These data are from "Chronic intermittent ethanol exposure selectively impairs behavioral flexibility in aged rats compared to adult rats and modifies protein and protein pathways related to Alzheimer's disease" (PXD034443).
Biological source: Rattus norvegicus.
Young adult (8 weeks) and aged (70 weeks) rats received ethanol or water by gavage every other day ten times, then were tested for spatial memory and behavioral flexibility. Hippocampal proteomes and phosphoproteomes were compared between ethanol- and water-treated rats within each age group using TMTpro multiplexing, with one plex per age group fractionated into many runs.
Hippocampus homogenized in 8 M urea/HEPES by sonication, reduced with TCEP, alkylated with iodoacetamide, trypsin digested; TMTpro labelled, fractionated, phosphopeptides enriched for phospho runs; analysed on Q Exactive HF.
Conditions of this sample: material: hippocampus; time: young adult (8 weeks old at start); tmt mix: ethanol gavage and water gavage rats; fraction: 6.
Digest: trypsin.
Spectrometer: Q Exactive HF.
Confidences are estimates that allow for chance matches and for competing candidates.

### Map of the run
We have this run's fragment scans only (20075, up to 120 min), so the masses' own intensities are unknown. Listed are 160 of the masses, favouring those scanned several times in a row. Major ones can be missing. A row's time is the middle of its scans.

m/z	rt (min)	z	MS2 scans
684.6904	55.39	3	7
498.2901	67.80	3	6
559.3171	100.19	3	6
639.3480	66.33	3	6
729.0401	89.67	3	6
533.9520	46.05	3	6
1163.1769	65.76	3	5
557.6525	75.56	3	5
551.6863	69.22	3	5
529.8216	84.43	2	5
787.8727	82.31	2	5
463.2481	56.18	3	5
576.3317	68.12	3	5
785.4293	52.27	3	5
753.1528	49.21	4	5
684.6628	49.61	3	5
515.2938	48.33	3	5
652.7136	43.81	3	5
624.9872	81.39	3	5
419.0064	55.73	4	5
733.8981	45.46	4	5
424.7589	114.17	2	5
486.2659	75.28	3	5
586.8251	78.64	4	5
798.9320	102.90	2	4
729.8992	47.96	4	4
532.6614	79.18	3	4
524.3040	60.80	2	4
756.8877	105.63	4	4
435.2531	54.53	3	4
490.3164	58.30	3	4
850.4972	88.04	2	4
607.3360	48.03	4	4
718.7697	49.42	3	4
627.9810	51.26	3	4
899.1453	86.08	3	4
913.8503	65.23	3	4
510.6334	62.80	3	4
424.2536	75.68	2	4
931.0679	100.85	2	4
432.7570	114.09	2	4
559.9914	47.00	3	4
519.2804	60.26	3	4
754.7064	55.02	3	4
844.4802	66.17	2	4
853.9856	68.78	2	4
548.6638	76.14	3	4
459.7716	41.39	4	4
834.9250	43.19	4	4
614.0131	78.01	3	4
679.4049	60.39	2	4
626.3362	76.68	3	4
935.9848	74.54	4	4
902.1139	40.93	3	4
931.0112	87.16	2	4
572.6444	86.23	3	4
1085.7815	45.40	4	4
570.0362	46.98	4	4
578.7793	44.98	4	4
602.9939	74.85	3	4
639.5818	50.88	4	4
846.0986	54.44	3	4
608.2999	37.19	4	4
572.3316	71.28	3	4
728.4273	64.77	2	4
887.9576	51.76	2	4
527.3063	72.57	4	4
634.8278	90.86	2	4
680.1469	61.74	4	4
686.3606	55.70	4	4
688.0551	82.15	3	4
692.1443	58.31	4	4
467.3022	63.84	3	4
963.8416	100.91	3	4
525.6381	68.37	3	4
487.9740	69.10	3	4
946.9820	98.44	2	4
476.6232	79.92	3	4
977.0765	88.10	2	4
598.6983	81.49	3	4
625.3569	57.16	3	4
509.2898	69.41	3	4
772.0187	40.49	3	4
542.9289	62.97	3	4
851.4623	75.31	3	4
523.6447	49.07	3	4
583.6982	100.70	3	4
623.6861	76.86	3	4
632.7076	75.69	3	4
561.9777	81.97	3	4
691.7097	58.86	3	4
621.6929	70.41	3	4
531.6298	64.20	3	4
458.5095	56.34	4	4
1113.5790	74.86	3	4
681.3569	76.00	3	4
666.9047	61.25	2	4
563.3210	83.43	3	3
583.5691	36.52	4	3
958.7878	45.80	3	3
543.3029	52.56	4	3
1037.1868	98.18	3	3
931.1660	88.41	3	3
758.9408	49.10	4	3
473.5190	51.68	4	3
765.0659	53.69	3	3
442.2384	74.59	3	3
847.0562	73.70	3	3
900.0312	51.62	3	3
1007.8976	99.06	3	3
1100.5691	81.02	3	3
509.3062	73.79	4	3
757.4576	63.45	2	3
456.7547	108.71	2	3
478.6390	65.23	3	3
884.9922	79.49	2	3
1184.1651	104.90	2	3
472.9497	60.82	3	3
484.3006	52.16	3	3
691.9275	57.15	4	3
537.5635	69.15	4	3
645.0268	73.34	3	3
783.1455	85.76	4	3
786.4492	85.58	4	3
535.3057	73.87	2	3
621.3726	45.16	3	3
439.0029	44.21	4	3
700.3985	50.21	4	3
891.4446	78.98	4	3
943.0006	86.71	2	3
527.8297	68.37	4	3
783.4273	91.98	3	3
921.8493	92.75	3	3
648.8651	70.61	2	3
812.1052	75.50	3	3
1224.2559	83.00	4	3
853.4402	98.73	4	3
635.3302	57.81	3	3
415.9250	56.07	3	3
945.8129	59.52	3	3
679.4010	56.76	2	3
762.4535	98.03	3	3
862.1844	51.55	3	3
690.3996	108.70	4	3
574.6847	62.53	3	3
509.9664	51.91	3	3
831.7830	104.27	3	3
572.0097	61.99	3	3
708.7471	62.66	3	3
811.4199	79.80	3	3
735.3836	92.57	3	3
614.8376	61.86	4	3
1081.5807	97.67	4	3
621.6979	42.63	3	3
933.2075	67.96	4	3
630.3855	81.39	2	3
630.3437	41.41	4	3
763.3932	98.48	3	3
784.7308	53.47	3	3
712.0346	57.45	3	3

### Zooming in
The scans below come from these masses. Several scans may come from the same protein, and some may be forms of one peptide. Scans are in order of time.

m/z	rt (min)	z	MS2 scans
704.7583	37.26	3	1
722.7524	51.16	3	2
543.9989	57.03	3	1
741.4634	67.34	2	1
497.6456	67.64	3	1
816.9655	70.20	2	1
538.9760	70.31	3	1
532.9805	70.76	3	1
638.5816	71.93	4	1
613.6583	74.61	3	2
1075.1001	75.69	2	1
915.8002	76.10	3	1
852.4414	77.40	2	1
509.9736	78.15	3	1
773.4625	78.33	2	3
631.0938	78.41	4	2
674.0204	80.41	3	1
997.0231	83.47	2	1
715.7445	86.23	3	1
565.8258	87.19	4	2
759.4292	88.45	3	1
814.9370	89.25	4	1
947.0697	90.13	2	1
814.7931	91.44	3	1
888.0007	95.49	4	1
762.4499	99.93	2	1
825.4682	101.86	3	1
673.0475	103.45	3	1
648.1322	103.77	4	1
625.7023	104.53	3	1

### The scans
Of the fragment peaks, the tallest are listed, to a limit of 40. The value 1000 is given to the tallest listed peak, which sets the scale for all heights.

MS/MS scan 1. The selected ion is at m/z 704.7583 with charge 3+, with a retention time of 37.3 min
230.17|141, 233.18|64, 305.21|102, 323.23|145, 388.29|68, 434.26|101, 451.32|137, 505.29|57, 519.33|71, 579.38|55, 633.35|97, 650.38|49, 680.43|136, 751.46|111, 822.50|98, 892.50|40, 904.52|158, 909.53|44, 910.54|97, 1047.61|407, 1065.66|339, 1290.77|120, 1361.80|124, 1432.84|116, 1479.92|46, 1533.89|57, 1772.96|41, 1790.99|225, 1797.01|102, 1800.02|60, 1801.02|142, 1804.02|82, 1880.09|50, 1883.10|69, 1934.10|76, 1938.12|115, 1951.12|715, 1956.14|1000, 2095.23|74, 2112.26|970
Peak identities:
451.32 y1
579.38 y2
680.43 y3
751.46 y4
822.50 y5
1047.61 y7
1479.92 y8
434.26 b1
505.29 b2
633.35 b3
1065.66 b4
1290.77 b6
1361.80 b7
1432.84 b8
1533.89 b9
2112.26 prec
305.21 tag ion
Putative peptide: (+304.21)-EAQK(+304.21)PQAATQK(+304.21)
Match confidence: near certain, 99%
Protein: SURP and G-patch domain-containing protein 1 (Sugp1, Q68FU8)

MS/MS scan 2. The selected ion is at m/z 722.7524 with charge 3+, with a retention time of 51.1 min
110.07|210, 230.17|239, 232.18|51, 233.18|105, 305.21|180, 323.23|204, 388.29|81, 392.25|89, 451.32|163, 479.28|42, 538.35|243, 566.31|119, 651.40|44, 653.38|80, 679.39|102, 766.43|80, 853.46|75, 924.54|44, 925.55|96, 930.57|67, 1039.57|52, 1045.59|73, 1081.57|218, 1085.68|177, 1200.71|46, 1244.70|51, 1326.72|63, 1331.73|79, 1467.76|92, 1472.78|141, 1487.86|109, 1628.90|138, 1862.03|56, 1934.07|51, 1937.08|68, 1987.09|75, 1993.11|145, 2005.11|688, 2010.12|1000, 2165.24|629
Peak identities:
451.32 y1
538.35 y2
653.38 y3
1085.68 y4
1200.71 y5
1487.86 y8
392.25 b1
479.28 b2
566.31 b3
679.39 b4
766.43 b5
853.46 b6
1081.57 b8
1628.90 b10
651.40 a4
305.21 tag ion
Putative peptide: (+304.21)-SSSISSIDK(+304.21)DSK(+304.21)
Match confidence: near certain, 99%
Protein: Syntaxin binding protein 5L (Stxbp5l, D3ZU84)

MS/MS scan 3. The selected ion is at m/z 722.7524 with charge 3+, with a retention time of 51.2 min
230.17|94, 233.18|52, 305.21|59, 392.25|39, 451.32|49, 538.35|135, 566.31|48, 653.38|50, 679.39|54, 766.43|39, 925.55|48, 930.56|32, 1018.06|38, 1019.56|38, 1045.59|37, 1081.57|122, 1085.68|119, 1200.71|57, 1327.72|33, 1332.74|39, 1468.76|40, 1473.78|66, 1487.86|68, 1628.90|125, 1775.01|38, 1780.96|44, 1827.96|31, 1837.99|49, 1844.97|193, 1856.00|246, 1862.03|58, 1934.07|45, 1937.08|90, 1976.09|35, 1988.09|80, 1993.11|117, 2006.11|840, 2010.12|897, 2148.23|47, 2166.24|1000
Same precursor as scan 2 and at about the same time. The peaks in common include scan 2's b8, b10, y1, y2, y3, y4, y5 and y8.
Peak identities:
451.32 y1
538.35 y2
653.38 y3
1085.68 y4
1200.71 y5
1487.86 y8
1775.01 y11
392.25 b1
566.31 b3
679.39 b4
766.43 b5
1081.57 b8
1628.90 b10
2166.24 prec
305.21 tag ion
Putative peptide: (+304.21)-SSSISSIDK(+304.21)DSK(+304.21)
Match confidence: near certain, 99%
Protein: Syntaxin binding protein 5L (Stxbp5l, D3ZU84)

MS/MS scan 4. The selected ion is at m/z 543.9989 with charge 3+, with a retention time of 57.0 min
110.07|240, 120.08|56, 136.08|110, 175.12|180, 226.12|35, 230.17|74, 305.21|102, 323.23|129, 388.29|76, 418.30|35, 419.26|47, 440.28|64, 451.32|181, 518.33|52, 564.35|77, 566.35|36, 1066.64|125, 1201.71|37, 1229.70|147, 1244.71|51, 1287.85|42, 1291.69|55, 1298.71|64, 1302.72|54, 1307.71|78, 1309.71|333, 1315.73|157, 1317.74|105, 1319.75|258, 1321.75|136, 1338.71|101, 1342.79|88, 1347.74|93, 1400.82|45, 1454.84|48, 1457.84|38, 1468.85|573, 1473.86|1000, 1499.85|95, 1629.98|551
Peak identities:
175.12 y1
564.35 y4
1066.64 b4
1229.70 b5
1342.79 b6
1201.71 a5
1629.98 prec
136.08 immonium Y
305.21 tag ion
Putative peptide: (+304.21)-EK(+304.21)AEYLLR
Match confidence: very likely, 90%
Protein: CCR4-NOT transcription complex, subunit 1 (Cnot1, G3V7M0)

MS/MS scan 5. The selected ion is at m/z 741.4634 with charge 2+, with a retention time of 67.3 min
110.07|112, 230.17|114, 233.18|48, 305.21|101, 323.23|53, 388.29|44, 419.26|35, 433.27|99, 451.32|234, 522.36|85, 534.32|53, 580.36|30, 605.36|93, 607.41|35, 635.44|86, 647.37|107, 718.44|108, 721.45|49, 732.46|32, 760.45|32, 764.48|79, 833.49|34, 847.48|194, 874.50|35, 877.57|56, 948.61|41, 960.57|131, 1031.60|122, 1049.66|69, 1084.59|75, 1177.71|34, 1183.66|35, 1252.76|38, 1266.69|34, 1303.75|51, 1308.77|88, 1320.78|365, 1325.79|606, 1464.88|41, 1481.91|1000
Peak identities:
451.32 y1
522.36 y2
635.44 y3
764.48 y4
877.57 y5
948.61 y6
1049.66 y7
433.27 b1
534.32 b2
605.36 b3
718.44 b4
847.48 b5
960.57 b6
1031.60 b7
732.46 prec-H2O^2
1481.91 prec
305.21 tag ion
Putative peptide: (+304.21)-QTALELAK(+304.21)
Match confidence: near certain, 99%
Protein: Retinol dehydrogenase 13 (ENSRNOG00000062480, A0A8I6AG15)

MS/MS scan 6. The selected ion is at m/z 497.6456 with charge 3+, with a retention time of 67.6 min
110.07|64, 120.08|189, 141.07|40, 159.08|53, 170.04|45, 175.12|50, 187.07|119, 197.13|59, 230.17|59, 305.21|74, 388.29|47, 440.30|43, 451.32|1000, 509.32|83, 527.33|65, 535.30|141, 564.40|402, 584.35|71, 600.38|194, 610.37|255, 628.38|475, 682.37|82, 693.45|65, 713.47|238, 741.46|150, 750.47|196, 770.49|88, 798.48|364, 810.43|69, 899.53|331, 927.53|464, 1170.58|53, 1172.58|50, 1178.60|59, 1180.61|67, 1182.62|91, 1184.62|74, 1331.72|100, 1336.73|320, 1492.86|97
Peak identities:
451.32 y1
564.40 y2
693.45 y3
750.47 y4
440.30 b4
527.33 b5
628.38 b6
741.46 b7
798.48 b8
927.53 b9
509.32 b5-H2O
610.37 b6-H2O
600.38 a6
713.47 a7
770.49 a8
899.53 a9
159.08 int. GE-CO
187.07 int. GE
305.21 tag ion
Putative peptide: RLGLSTLGELK(+304.21)
Match confidence: near certain, 99%
Protein: Tumor protein D54 (Tpd52l2, Q6PCT3)

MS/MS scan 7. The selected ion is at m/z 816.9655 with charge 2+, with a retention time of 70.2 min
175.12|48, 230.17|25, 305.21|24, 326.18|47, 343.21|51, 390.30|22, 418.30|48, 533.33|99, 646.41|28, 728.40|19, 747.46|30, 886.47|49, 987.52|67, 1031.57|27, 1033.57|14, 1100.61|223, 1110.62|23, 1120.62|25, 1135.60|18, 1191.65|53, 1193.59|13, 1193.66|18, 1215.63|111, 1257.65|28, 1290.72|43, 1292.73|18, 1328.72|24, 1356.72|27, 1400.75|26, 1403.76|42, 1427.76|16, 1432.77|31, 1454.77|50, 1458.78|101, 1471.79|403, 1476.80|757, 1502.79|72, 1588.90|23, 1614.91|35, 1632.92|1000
Peak identities:
175.12 y1
343.21 y3
728.40 y8
886.47 y10
987.52 y11
1100.61 y12
1215.63 y13
418.30 b1
533.33 b2
646.41 b3
747.46 b4
1120.62 b9
1191.65 b10
1290.72 b11
326.18 y3-NH3
1031.57 b8-H2O
390.30 a1
1632.92 prec
305.21 tag ion
Putative peptide: (+304.21)-LDLTGTSGAAVPAR
Match confidence: near certain, 99%
Protein: Heat shock 70 kDa protein 12A (Hspa12a, A0A8I6A691)

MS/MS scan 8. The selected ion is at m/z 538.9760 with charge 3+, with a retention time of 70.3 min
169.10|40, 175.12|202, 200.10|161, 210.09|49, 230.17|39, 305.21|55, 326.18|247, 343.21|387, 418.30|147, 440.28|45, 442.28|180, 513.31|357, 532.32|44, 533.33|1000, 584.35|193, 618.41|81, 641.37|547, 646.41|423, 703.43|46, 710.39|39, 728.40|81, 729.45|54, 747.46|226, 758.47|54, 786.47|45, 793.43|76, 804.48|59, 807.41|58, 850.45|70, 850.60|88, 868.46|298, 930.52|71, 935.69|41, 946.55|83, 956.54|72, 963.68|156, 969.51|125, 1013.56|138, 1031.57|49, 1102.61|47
Relative to scan 7, this peptide measures about 18.01 Da lighter. The peaks in common include that scan's b1, b2, b3, b4, y1, y3 and y8. Shifted by that mass: scan 7's b9 to 1102.61, y10 to 868.46, y11 to 969.51.
Peak identities:
175.12 y1
343.21 y3
442.28 y4
513.31 y5
584.35 y6
641.37 y7
728.40 y8
868.46 y10
969.51 y11
418.30 b1
533.33 b2
646.41 b3
747.46 b4
804.48 b5
1031.57 b8
1102.61 b9
326.18 y3-NH3
710.39 y8-H2O
793.43 y9-H2O
850.45 y10-H2O
729.45 b4-H2O
786.47 b5-H2O
956.54 b7-H2O
1013.56 b8-H2O
618.41 a3
169.10 int. PA
200.10 int. GAA
305.21 tag ion
Putative peptide: (+304.21)-LDLTGT(-18.01)SGAAVPAR
Match confidence: very likely, 85%
Other candidates: (+304.21)-LDLTGTS(-18.01)GAAVPAR, long shot, 5%
Protein: Heat shock 70 kDa protein 12A (Hspa12a, A0A8I6A691)

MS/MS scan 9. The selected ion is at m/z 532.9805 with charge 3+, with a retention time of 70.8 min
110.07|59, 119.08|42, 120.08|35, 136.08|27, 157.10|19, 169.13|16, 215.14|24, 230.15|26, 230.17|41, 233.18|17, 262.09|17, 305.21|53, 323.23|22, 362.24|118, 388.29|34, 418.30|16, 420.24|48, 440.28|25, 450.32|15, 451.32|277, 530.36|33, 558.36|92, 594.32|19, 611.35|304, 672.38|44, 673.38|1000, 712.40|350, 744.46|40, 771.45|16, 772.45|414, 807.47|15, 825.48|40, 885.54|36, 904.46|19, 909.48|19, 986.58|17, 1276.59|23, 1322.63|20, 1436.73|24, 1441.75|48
Peak identities:
451.32 y1
611.35 y2
712.40 y3
825.48 y4
362.24 b1
558.36 b3
673.38 b4
772.45 b5
885.54 b6
986.58 b7
594.32 y2-NH3
807.47 y4-H2O
530.36 a3
744.46 a5
215.14 int. IT
262.09 int. TC(+57.02)
305.21 tag ion
Putative peptide: (+304.21)-GPVDVITC(+57.02)K(+304.21)
Match confidence: near certain, 99%
Protein: Plexin C1 (Plxnc1, A0A8I5ZKT8)

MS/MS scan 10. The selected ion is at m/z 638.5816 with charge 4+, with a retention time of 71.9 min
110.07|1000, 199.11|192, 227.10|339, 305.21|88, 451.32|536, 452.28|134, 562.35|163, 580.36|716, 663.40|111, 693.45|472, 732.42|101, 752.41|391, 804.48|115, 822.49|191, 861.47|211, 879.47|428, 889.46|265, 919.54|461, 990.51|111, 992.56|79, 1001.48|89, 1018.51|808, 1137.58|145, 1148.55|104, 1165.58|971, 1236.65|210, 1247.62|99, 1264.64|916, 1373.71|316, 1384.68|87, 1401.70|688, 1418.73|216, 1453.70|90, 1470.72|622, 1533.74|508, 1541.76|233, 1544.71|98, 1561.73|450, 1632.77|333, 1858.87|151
Peak identities:
451.32 y1
580.36 y2
693.45 y3
822.49 y4
919.54 y5
452.28 b1
752.41 b3
889.46 b4
1018.51 b5
1165.58 b6
1264.64 b7
1401.70 b8
1561.73 b9
1632.77 b10
1858.87 b12
562.35 y2-H2O
804.48 y4-H2O
1001.48 b5-NH3
1148.55 b6-NH3
1247.62 b7-NH3
1384.68 b8-NH3
1544.71 b9-NH3
861.47 a4
990.51 a5
1137.58 a6
1236.65 a7
1373.71 a8
1533.74 a9
199.11 int. PE-CO
227.10 int. PE
110.07 immonium H
305.21 tag ion
Putative peptide: (+304.21)-FWNHEFVHC(+57.02)APEIEK(+304.21)
Match confidence: near certain, 99%
Protein: CCR4-NOT transcription complex, subunit 1 (Cnot1, G3V7M0)

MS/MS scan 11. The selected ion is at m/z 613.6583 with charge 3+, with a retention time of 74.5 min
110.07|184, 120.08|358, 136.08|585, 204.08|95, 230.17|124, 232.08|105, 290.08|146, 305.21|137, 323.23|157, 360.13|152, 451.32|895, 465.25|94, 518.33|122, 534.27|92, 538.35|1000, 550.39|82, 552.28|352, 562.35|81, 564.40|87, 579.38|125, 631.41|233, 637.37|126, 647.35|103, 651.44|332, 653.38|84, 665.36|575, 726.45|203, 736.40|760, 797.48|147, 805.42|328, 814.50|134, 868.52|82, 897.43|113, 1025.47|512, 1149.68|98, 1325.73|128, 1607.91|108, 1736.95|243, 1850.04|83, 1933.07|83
Peak identities:
451.32 y1
538.35 y2
651.44 y3
814.50 y4
465.25 b1
552.28 b2
665.36 b3
736.40 b4
1025.47 b6
534.27 b2-H2O
647.35 b3-H2O
637.37 a3
204.08 int. AC(+57.02)-CO
232.08 int. AC(+57.02)
290.08 int. C(+57.02)E
136.08 immonium Y
305.21 tag ion
Putative peptide: (+304.21)-C(+57.02)SLAC(+57.02)EYLSK(+304.21)
Match confidence: near certain, 99%
Protein: Synaptic vesicle 2-related protein (Svop, Q9Z2I7)

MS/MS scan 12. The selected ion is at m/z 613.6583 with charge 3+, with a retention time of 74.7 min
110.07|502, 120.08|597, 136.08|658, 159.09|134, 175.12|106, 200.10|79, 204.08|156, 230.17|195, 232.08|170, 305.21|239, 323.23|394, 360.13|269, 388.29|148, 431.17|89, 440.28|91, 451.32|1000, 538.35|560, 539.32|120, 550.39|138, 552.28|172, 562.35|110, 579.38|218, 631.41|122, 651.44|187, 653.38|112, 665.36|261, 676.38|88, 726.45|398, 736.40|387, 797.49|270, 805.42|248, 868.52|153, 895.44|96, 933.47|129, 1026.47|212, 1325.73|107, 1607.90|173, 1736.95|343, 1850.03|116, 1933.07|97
The same precursor as scan 11 and at about the same time. The peaks in common include that scan's b2, b3, b4, y1, y2 and y3.
Peak identities:
451.32 y1
538.35 y2
651.44 y3
552.28 b2
665.36 b3
736.40 b4
136.08 immonium Y
305.21 tag ion
Putative peptide: (+304.21)-C(+57.02)SLAC(+57.02)EYLSK(+304.21)
Match confidence: near certain, 99%
Protein: Synaptic vesicle 2-related protein (Svop, Q9Z2I7)

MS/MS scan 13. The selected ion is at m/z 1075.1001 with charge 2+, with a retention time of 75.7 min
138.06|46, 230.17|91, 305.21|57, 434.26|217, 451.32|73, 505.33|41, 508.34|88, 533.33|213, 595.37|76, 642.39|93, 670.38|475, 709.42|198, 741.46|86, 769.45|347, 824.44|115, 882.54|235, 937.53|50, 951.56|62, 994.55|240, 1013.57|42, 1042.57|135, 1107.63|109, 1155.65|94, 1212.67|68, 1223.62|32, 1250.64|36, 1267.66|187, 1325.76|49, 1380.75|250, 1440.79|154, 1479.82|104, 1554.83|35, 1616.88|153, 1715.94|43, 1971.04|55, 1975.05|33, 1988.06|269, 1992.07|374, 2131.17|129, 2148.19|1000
Peak identities:
451.32 y1
508.34 y2
595.37 y3
709.42 y4
824.44 y5
937.53 y6
994.55 y7
1107.63 y8
1267.66 y9
1380.75 y10
1479.82 y11
1616.88 y12
1715.94 y13
434.26 b1
533.33 b2
670.38 b3
769.45 b4
882.54 b5
1042.57 b6
1155.65 b7
1212.67 b8
1325.76 b9
1440.79 b10
1554.83 b11
1250.64 y9-NH3
505.33 a2
642.39 a3
741.46 a4
305.21 tag ion
Putative peptide: (+304.21)-EVHVLC(+57.02)LGLDNSGK(+304.21)
Match confidence: near certain, 99%
Protein: ADP-ribosylation factor-like protein 6 (Arl6, A0ABK0LT77)

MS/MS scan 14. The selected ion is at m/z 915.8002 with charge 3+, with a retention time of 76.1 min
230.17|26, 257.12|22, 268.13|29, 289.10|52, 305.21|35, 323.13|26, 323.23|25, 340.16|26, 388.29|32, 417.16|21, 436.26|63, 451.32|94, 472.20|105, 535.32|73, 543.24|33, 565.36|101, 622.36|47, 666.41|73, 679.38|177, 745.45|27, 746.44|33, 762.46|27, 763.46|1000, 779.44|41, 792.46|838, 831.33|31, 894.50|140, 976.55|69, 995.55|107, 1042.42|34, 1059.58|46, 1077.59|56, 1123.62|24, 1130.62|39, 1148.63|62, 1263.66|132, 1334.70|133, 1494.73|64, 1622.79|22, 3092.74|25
Peak identities:
451.32 y1
565.36 y2
666.41 y3
763.46 y4
894.50 y5
995.55 y6
1123.62 y7
436.26 b1
535.32 b2
622.36 b3
679.38 b4
792.46 b5
976.55 b7
1077.59 b8
1148.63 b9
1263.66 b10
1334.70 b11
1494.73 b12
1622.79 b13
745.45 y4-H2O
746.44 y4-NH3
1059.58 b8-H2O
1130.62 b9-H2O
257.12 int. QQ
289.10 int. C(+57.02)Q
417.16 int. C(+57.02)QQ
472.20 int. PSTAD
543.24 int. PSTADA
305.21 tag ion
Putative peptide: (+304.21)-MVSGLPSTADAC(+57.02)QQTMPTNK(+304.21)
Match confidence: near certain, 99%
Protein: SPATS2-like protein (Spats2l, Q5U2T3)

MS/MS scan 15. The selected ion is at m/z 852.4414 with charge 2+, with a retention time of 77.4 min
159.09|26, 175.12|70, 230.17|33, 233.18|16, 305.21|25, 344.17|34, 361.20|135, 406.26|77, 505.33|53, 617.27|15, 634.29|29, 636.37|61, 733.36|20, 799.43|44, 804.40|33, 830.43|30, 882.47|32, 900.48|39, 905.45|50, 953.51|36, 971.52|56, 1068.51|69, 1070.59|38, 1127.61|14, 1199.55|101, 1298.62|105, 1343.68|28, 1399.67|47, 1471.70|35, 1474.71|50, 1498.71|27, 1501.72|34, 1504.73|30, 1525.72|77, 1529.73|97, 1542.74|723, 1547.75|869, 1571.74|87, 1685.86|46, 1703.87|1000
Peak identities:
175.12 y1
361.20 y2
634.29 y5
733.36 y6
804.40 y7
905.45 y8
1068.51 y9
1199.55 y10
1298.62 y11
406.26 b1
505.33 b2
636.37 b3
799.43 b4
900.48 b5
971.52 b6
1070.59 b7
1127.61 b8
1343.68 b10
344.17 y2-NH3
617.27 y5-NH3
882.47 b5-H2O
953.51 b6-H2O
1703.87 prec
159.09 immonium W
305.21 tag ion
Putative peptide: (+304.21)-TVMYTAVGSEWR
Match confidence: near certain, 99%
Protein: Mitochondrial chaperone BCS1 (Bcs1l, A6JVV4)

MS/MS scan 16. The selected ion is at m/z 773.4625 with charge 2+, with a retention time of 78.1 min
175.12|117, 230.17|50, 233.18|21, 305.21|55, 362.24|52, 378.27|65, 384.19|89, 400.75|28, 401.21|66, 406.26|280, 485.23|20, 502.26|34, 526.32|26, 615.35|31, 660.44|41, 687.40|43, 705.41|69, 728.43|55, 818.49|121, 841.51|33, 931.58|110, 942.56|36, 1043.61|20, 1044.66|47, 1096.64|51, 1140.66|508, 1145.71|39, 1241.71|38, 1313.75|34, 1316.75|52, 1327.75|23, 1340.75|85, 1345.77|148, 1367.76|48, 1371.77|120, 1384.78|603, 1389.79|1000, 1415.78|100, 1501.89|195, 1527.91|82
Peak identities:
175.12 y1
401.21 y3
502.26 y4
615.35 y5
728.43 y6
841.51 y7
942.56 y8
1043.61 y9
1140.66 y10
406.26 b1
705.41 b4
818.49 b5
931.58 b6
1044.66 b7
1145.71 b8
384.19 y3-NH3
485.23 y4-NH3
687.40 b4-H2O
378.27 a1
526.32 int. PTTIL
305.21 tag ion
Putative peptide: (+304.21)-TPTTILLTPER
Match confidence: near certain, 99%
Protein: Heat shock 70 kDa protein 12A (Hspa12a, A0A8I6A691)

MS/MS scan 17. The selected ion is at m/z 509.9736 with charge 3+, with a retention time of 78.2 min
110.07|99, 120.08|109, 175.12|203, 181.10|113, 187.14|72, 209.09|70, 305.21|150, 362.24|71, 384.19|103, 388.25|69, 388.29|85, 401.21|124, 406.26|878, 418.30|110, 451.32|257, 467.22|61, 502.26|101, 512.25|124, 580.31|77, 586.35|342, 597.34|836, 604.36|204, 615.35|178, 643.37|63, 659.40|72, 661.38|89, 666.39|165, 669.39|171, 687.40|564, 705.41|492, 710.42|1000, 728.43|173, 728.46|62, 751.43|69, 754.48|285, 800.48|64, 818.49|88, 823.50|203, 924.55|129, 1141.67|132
Peak identities: none made
Putative peptide: none found

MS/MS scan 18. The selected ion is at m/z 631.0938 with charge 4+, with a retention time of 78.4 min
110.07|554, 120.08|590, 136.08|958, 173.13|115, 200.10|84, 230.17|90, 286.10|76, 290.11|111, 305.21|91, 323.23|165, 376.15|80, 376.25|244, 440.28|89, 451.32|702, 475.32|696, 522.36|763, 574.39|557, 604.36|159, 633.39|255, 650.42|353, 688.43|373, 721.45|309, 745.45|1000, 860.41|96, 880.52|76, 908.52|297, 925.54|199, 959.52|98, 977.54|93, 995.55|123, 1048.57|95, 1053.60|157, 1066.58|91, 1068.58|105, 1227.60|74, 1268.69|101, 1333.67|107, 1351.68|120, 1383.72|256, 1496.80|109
Peak identities:
451.32 y1
522.36 y2
650.42 y3
721.45 y4
925.54 y6
1053.60 y8
376.25 b1
475.32 b2
574.39 b3
688.43 b4
745.45 b5
908.52 b6
995.55 b7
1066.58 b8
633.39 y3-NH3
977.54 b7-H2O
1048.57 b8-H2O
1351.68 b11-H2O
880.52 a6
200.10 int. AQ
120.08 immonium F
136.08 immonium Y
305.21 tag ion
Putative peptide: (+304.21)-AVVNGYSASDTVGAGFAQAK(+304.21)
Match confidence: near certain, 99%
Protein: Heat shock 70 kDa protein 12A (Hspa12a, A0A8I6A691)

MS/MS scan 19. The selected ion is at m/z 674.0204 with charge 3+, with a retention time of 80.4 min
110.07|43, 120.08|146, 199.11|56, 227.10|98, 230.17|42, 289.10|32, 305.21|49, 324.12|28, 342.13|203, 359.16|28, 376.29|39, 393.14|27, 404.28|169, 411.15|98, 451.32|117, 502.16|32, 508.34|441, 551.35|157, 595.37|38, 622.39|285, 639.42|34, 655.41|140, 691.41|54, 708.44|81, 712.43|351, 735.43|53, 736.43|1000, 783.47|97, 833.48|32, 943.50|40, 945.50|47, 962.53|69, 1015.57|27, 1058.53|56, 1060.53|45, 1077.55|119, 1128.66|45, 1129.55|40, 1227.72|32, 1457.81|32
Peak identities:
451.32 y1
508.34 y2
655.41 y3
712.43 y4
783.47 y5
943.50 y6
1058.53 y7
404.28 b1
551.35 b2
622.39 b3
736.43 b4
833.48 b5
962.53 b6
1077.55 b7
945.50 b6-NH3
1060.53 b7-NH3
376.29 a1
708.44 a4
199.11 int. PE-CO
227.10 int. PE
289.10 int. C(+57.02)AG
324.12 int. PED-H2O
342.13 int. PED
502.16 int. PEDC(+57.02)
120.08 immonium F
305.21 tag ion
Putative peptide: (+304.21)-VFANPEDC(+57.02)AGFGK(+304.21)
Match confidence: near certain, 99%
Protein: Microsomal glutathione S-transferase 1 (Mgst1, P08011)

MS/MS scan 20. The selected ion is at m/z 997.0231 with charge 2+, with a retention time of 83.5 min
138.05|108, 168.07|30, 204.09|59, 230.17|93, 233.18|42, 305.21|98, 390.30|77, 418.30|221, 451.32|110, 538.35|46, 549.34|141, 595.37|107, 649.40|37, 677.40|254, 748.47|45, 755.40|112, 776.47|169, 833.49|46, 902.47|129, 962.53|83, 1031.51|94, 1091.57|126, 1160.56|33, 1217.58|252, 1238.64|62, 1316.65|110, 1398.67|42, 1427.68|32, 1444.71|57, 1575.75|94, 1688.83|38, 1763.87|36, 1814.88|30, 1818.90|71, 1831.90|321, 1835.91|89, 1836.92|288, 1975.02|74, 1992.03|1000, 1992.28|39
Peak identities:
451.32 y1
538.35 y2
595.37 y3
755.40 y4
902.47 y5
1031.51 y6
1160.56 y7
1217.58 y8
1316.65 y9
1444.71 y10
1575.75 y11
418.30 b1
549.34 b2
677.40 b3
776.47 b4
833.49 b5
962.53 b6
1091.57 b7
1238.64 b8
1398.67 b9
1427.68 y10-NH3
390.30 a1
649.40 a3
748.47 a4
305.21 tag ion
Putative peptide: (+304.21)-LMQVGEEFC(+57.02)GSK(+304.21)
Match confidence: near certain, 99%
Protein: Syndetin (Vps50, F1LSG8)

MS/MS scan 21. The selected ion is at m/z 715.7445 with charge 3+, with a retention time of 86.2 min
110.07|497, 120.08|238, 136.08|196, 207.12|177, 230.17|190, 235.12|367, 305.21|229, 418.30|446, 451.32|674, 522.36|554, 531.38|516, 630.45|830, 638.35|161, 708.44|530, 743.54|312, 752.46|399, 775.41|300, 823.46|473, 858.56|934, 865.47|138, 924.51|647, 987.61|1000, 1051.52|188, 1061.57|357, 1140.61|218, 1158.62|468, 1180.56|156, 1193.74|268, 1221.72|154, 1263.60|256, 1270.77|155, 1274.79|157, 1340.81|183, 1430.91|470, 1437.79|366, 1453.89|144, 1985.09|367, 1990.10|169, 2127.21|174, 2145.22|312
Peak identities:
451.32 y1
522.36 y2
708.44 y3
823.46 y4
924.51 y5
1061.57 y6
1158.62 y7
418.30 b1
531.38 b2
630.45 b3
743.54 b4
858.56 b5
987.61 b6
1221.72 b8
1437.79 b10
1140.61 y7-H2O
2145.22 prec
207.12 int. PH-CO
235.12 int. PH
110.07 immonium H
305.21 tag ion
Putative peptide: (+304.21)-LLVIDEPHTDWAK(+304.21)
Match confidence: near certain, 99%
Protein: Synapsin-1 (Syn1, P09951)

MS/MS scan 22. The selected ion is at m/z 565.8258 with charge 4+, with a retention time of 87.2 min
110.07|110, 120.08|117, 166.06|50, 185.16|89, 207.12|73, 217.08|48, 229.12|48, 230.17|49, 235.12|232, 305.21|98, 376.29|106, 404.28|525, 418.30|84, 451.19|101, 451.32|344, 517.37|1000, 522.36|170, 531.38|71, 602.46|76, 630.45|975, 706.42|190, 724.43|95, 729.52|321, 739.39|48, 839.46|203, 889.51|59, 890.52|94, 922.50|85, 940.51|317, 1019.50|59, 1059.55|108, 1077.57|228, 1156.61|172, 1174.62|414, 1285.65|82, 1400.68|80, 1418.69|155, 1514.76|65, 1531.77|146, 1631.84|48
Peak identities:
451.32 y1
522.36 y2
724.43 y3
839.46 y4
940.51 y5
1077.57 y6
1174.62 y7
1418.69 y9
1531.77 y10
404.28 b1
517.37 b2
630.45 b3
729.52 b4
706.42 y3-H2O
922.50 y5-H2O
1059.55 y6-H2O
1156.61 y7-H2O
1285.65 y8-H2O
1400.68 y9-H2O
376.29 a1
602.46 a3
207.12 int. PH-CO
217.08 int. TD
229.12 int. ID
235.12 int. PH
451.19 int. PHTD
110.07 immonium H
305.21 tag ion
Putative peptide: (+304.21)-VLLVIDEPHTDW(+15.99)AK(+304.21)
Match confidence: very likely, 90%
Protein: Synapsin-1 (Syn1, P09951)

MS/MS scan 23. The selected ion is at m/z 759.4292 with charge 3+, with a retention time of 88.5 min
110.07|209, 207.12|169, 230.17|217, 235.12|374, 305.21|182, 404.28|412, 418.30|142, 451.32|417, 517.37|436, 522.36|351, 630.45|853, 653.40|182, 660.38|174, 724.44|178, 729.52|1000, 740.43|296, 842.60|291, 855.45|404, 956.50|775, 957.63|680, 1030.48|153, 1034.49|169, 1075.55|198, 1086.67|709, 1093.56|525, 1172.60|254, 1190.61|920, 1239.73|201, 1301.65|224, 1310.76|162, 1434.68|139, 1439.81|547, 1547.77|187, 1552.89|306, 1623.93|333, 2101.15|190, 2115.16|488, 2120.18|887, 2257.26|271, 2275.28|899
Relative to scan 22, this peptide measures about 15.99 Da heavier. The peaks in common include that scan's b1, b2, b3, b4, y1 and y2. Shifted by that mass: that scan's y3 to 740.43, y4 to 855.45, y5 to 956.50, y6 to 1093.56, y7 to 1190.61.
Peak identities:
451.32 y1
522.36 y2
740.43 y3
855.45 y4
956.50 y5
1093.56 y6
1190.61 y7
1434.68 y9
1547.77 y10
404.28 b1
517.37 b2
630.45 b3
729.52 b4
842.60 b5
957.63 b6
1086.67 b7
1075.55 y6-H2O
1172.60 y7-H2O
1301.65 y8-H2O
207.12 int. PH-CO
235.12 int. PH
110.07 immonium H
305.21 tag ion
Putative peptide: (+304.21)-VLLVIDEPHTDW(+31.99)AK(+304.21)
Match confidence: very likely, 90%
Protein: Synapsin-1 (Syn1, P09951)

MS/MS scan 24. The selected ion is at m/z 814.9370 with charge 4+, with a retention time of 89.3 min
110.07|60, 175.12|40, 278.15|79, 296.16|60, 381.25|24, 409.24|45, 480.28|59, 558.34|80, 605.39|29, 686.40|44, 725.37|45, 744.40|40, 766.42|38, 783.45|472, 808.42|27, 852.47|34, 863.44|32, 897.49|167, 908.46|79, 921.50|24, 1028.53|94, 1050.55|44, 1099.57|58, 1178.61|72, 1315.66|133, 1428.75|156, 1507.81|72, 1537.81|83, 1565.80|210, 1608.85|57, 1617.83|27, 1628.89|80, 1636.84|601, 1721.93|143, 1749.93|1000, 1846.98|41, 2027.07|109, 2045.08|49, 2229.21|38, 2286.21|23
Peak identities:
175.12 y1
558.34 y5
686.40 y6
783.45 y7
897.49 y8
1028.53 y9
1099.57 y10
1507.81 y14
808.42 b4
921.50 b5
1050.55 b6
1178.61 b7
1315.66 b8
1428.75 b9
1565.80 b10
1636.84 b11
1749.93 b12
1846.98 b13
2045.08 b15
2229.21 b17
766.42 y7-NH3
2027.07 b15-H2O
1537.81 a10
1608.85 a11
1721.93 a12
278.15 int. PPT-H2O
296.16 int. PPT
409.24 int. IPPT
480.28 int. PPTLA
110.07 immonium H
Putative peptide: (+304.21)-C(+57.02)ITELEQHLHAIPPTLAMNPQAQALR
Match confidence: near certain, 99%
Protein: CCR4-NOT transcription complex, subunit 1 (Cnot1, G3V7M0)

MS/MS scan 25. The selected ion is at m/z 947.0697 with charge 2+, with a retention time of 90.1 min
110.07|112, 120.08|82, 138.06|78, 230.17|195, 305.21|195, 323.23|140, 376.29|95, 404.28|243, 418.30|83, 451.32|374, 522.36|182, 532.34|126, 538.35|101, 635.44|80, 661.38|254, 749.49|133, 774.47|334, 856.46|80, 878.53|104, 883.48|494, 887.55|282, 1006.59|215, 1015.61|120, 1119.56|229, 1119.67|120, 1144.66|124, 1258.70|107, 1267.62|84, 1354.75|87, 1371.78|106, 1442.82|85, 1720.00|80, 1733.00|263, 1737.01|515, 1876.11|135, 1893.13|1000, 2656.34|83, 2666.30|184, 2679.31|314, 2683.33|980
Peak identities:
451.32 y1
522.36 y2
635.44 y3
749.49 y4
878.53 y5
1006.59 y6
1119.67 y7
404.28 b1
532.34 b2
661.38 b3
774.47 b4
887.55 b5
1015.61 b6
1144.66 b7
1258.70 b8
1371.78 b9
1442.82 b10
1354.75 b9-NH3
376.29 a1
1893.13 prec
305.21 tag ion
Putative peptide: (+304.21)-VQELIQENLAK(+304.21)
Match confidence: near certain, 99%
Protein: SET binding factor 2 (Sbf2, A0A8I6A009)

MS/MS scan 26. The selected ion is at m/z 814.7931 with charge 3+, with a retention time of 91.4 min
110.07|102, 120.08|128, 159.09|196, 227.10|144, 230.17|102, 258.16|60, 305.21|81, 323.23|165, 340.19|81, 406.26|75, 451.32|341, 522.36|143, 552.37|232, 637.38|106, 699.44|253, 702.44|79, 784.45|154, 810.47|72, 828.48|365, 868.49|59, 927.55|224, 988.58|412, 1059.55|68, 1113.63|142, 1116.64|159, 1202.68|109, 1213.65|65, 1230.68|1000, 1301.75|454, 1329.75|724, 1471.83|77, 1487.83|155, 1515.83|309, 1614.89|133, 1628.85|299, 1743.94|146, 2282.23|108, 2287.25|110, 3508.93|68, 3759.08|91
Peak identities:
451.32 y1
552.37 y2
699.44 y3
828.48 y4
927.55 y5
1113.63 y6
988.58 b6
1116.64 b7
1230.68 b8
1329.75 b9
1515.83 b10
1614.89 b11
1743.94 b12
810.47 y4-H2O
1213.65 b8-NH3
1202.68 a8
1301.75 a9
1487.83 a10
120.08 immonium F
159.09 immonium W
305.21 tag ion
Putative peptide: (+304.21)-RIEGLDQNVWVEFTK(+304.21)
Match confidence: near certain, 99%
Protein: Kynurenine--oxoglutarate transaminase 3 (Kyat3, Q58FK9)

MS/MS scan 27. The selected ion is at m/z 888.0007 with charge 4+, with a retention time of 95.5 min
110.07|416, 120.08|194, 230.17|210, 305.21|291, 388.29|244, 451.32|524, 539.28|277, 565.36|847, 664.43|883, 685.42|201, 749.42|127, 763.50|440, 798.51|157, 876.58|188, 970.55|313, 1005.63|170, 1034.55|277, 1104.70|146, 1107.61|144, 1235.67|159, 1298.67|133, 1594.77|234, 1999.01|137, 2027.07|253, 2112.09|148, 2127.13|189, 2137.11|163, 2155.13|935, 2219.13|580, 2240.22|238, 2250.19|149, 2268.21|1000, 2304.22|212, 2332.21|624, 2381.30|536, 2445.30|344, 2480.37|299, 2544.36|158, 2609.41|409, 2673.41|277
Peak identities:
451.32 y1
565.36 y2
664.43 y3
763.50 y4
876.58 y5
1005.63 y6
1104.70 y7
539.28 b2
749.42 b4
1034.55 b7
2219.13 b14
2332.21 b15
2445.30 b16
2544.36 b17
2673.41 b18
685.42 b4-CH4SO
798.51 b5-CH4SO
970.55 b7-CH4SO
1107.61 b8-CH4SO
1235.67 b9-CH4SO
1594.77 b12-CH4SO
2027.07 b13-CH4SO
2155.13 b14-CH4SO
2268.21 b15-CH4SO
2381.30 b16-CH4SO
2480.37 b17-CH4SO
2609.41 b18-CH4SO
2304.22 a15
110.07 immonium H
305.21 tag ion
Putative peptide: (+304.21)-SM(+15.99)PLIGDHQDEDK(+304.21)QLIVELVVNK(+304.21)
Match confidence: near certain, 99%
Protein: Synapsin-1 (Syn1, P09951)

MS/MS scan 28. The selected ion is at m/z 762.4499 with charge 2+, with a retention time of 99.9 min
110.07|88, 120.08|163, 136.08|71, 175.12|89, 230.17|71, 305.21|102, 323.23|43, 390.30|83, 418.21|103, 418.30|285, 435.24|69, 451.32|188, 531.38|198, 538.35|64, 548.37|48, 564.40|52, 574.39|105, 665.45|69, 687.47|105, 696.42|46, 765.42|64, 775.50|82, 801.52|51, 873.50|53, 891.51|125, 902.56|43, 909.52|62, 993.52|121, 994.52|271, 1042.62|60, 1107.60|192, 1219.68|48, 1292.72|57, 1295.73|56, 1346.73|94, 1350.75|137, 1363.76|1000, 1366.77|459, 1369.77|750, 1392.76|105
Peak identities:
175.12 y1
435.24 y3
993.52 y8
418.30 b1
531.38 b2
775.50 b4
418.21 y3-NH3
390.30 a1
120.08 immonium F
136.08 immonium Y
305.21 tag ion
Putative peptide: (+304.21)-LLPFLSNPYR
Match confidence: near certain, 99%
Protein: Tumor protein p53 binding protein, 2 (Tp53bp2, A0A8I6AMB5)

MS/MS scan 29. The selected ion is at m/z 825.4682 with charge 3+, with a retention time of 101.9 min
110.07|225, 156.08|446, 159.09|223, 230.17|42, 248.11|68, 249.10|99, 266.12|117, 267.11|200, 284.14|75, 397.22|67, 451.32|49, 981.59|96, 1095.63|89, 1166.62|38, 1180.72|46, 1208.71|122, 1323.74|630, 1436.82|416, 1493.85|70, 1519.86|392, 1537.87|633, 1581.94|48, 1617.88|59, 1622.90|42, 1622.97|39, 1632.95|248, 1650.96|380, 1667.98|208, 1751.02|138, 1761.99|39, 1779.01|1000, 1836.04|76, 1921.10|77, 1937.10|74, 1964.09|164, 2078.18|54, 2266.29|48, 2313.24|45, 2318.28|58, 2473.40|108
Peak identities:
156.08 y1
284.14 y2
397.22 y3
981.59 b3
1095.63 b4
1208.71 b5
1323.74 b6
1436.82 b7
1537.87 b8
1650.96 b9
1779.01 b10
2078.18 b12
266.12 y2-H2O
267.11 y2-NH3
1519.86 b8-H2O
1632.95 b9-H2O
1761.99 b10-NH3
1180.72 a5
1622.97 a9
1751.02 a10
110.07 immonium H
159.09 immonium W
Putative peptide: (+304.21)-EK(+304.21)DNIDITLQWLIQH
Match confidence: near certain, 99%
Protein: ADP-ribosylation factor-like protein 8B (Arl8b, Q66HA6)

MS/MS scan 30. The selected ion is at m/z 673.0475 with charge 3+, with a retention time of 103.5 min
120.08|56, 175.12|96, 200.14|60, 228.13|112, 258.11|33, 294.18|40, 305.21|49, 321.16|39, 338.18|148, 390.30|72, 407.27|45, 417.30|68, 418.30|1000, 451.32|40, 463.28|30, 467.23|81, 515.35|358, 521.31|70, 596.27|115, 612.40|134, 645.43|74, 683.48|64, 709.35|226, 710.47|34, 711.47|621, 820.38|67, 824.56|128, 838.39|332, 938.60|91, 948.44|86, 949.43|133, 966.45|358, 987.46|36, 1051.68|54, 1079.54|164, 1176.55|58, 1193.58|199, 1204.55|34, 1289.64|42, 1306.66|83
Peak identities:
175.12 y1
338.18 y2
467.23 y3
596.27 y4
709.35 y5
838.39 y6
966.45 y7
1079.54 y8
1193.58 y9
1306.66 y10
418.30 b1
515.35 b2
612.40 b3
711.47 b4
824.56 b5
938.60 b6
1051.68 b7
321.16 y2-NH3
820.38 y6-H2O
948.44 y7-H2O
949.43 y7-NH3
1176.55 y9-NH3
1289.64 y10-NH3
390.30 a1
683.48 a4
200.14 int. LN-CO
228.13 int. LN
258.11 int. QE
294.18 int. PPV
407.27 int. PPVL
521.31 int. PPVLN
305.21 tag ion
Putative peptide: (+304.21)-LPPVLNLQELEEYR
Match confidence: near certain, 99%
Protein: Syndetin (Vps50, F1LSG8)

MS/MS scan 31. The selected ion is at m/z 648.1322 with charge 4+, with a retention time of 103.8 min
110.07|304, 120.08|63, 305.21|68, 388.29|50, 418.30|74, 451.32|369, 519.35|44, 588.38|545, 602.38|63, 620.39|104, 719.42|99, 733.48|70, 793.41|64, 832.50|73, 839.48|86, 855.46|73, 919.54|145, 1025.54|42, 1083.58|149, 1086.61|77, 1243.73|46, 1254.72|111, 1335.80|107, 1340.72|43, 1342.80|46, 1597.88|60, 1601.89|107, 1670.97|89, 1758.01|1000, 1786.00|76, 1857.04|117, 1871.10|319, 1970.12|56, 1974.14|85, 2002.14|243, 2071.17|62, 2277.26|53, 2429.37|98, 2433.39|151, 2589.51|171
Peak identities:
451.32 y1
588.38 y2
719.42 y3
832.50 y4
1254.72 y8
1670.97 y11
1786.00 y12
1857.04 y13
1970.12 y14
2071.17 y15
1086.61 y16^2
418.30 b1
519.35 b2
620.39 b3
733.48 b4
919.54 b6
1335.80 b9
1758.01 b13
1871.10 b14
2002.14 b15
602.38 b3-H2O
1974.14 a15
2589.51 prec
110.07 immonium H
120.08 immonium F
305.21 tag ion
Putative peptide: (+304.21)-LTTLADLFRPPIDLMHK(+304.21)
Match confidence: near certain, 99%
Protein: UBX domain-containing protein 7 (Ubxn7, A6IRS3)

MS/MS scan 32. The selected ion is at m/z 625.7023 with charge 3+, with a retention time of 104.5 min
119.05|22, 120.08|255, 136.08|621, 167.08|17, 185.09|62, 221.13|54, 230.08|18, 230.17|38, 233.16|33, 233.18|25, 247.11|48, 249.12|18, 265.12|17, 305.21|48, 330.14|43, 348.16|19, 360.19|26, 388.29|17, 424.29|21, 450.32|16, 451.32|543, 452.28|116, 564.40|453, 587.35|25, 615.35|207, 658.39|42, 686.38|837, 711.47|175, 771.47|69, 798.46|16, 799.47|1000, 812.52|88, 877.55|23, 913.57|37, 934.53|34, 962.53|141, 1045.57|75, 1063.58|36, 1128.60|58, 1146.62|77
Peak identities:
451.32 y1
564.40 y2
711.47 y3
812.52 y4
913.57 y5
452.28 b1
615.35 b2
686.38 b3
799.47 b4
962.53 b5
1063.58 b6
1045.57 b6-H2O
1146.62 b7-H2O
424.29 a1
587.35 a2
658.39 a3
771.47 a4
934.53 a5
221.13 int. TF-CO
247.11 int. YT-H2O
249.12 int. TF
265.12 int. YT
120.08 immonium F
136.08 immonium Y
305.21 tag ion
Putative peptide: (+304.21)-FYALYTTFIK(+304.21)
Match confidence: near certain, 99%
Protein: LETM1 domain containing 1 (Letmd1, B0K026)

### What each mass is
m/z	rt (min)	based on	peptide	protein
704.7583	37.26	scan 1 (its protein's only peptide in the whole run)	(+304.21)-EAQK(+304.21)PQAATQK(+304.21)	Sugp1 (rests on one peptide)
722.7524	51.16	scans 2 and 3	(+304.21)-SSSISSIDK(+304.21)DSK(+304.21)	Stxbp5l
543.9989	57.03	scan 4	(+304.21)-EK(+304.21)AEYLLR	Cnot1
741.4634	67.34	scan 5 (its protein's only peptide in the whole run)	(+304.21)-QTALELAK(+304.21)	Retinol dehydrogenase 13 (A0A8I6AG15) (rests on one peptide)
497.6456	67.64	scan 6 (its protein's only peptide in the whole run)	RLGLSTLGELK(+304.21)	Tpd52l2 (rests on one peptide)
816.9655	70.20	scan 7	(+304.21)-LDLTGTSGAAVPAR	Hspa12a
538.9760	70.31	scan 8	(+304.21)-LDLTGT(-18.01)SGAAVPAR (site uncertain)	Hspa12a
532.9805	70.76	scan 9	(+304.21)-GPVDVITC(+57.02)K(+304.21)	Plxnc1
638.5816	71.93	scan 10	(+304.21)-FWNHEFVHC(+57.02)APEIEK(+304.21)	Cnot1
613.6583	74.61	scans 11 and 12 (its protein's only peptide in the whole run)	(+304.21)-C(+57.02)SLAC(+57.02)EYLSK(+304.21)	Svop (rests on one peptide)
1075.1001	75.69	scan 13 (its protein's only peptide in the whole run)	(+304.21)-EVHVLC(+57.02)LGLDNSGK(+304.21)	Arl6 (rests on one peptide)
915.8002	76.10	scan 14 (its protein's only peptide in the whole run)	(+304.21)-MVSGLPSTADAC(+57.02)QQTMPTNK(+304.21)	Spats2l (rests on one peptide)
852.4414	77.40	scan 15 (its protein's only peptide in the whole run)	(+304.21)-TVMYTAVGSEWR	Bcs1l (rests on one peptide)
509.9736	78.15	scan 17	unknown	-
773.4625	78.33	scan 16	(+304.21)-TPTTILLTPER	Hspa12a
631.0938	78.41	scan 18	(+304.21)-AVVNGYSASDTVGAGFAQAK(+304.21)	Hspa12a
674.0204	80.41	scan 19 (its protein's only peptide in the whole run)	(+304.21)-VFANPEDC(+57.02)AGFGK(+304.21)	Mgst1 (rests on one peptide)
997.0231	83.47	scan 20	(+304.21)-LMQVGEEFC(+57.02)GSK(+304.21)	Vps50
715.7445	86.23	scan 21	(+304.21)-LLVIDEPHTDWAK(+304.21)	Syn1
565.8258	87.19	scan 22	(+304.21)-VLLVIDEPHTDW(+15.99)AK(+304.21)	Syn1
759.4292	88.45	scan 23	(+304.21)-VLLVIDEPHTDW(+31.99)AK(+304.21)	Syn1
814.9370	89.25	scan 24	(+304.21)-C(+57.02)ITELEQHLHAIPPTLAMNPQAQALR	Cnot1
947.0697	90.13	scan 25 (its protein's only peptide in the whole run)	(+304.21)-VQELIQENLAK(+304.21)	Sbf2 (rests on one peptide)
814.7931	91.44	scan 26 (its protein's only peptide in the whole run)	(+304.21)-RIEGLDQNVWVEFTK(+304.21)	Kyat3 (rests on one peptide)
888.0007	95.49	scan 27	(+304.21)-SM(+15.99)PLIGDHQDEDK(+304.21)QLIVELVVNK(+304.21)	Syn1
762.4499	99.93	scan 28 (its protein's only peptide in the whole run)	(+304.21)-LLPFLSNPYR	Tp53bp2 (rests on one peptide)
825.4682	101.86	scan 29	(+304.21)-EK(+304.21)DNIDITLQWLIQH	Arl8b
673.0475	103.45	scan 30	(+304.21)-LPPVLNLQELEEYR	Vps50
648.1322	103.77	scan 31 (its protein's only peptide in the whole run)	(+304.21)-LTTLADLFRPPIDLMHK(+304.21)	Ubxn7 (rests on one peptide)
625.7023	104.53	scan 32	(+304.21)-FYALYTTFIK(+304.21)	Letmd1

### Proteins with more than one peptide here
- Scans 4, 10 and 24: 3 peptides of CCR4-NOT transcription complex, subunit 1 (Cnot1, G3V7M0). These scans cover residues 1615-1640, 1850-1857 and 2337-2351 of its 2376 residues.
- Scans 7, 8, 16 and 18: 3 peptides of Heat shock 70 kDa protein 12A (Hspa12a, A0A8I6A691). These scans cover residues 115-125, 277-296 and 642-655 of its 691 residues.
- Scans 20 and 30: 2 peptides of Syndetin (Vps50, F1LSG8). These scans cover residues 77-90 and 422-433 of its 964 residues.
- Scans 21, 22, 23 and 27: 3 peptides of Synapsin-1 (Syn1, P09951). These scans cover residues 115-128 and 391-413 of its 704 residues.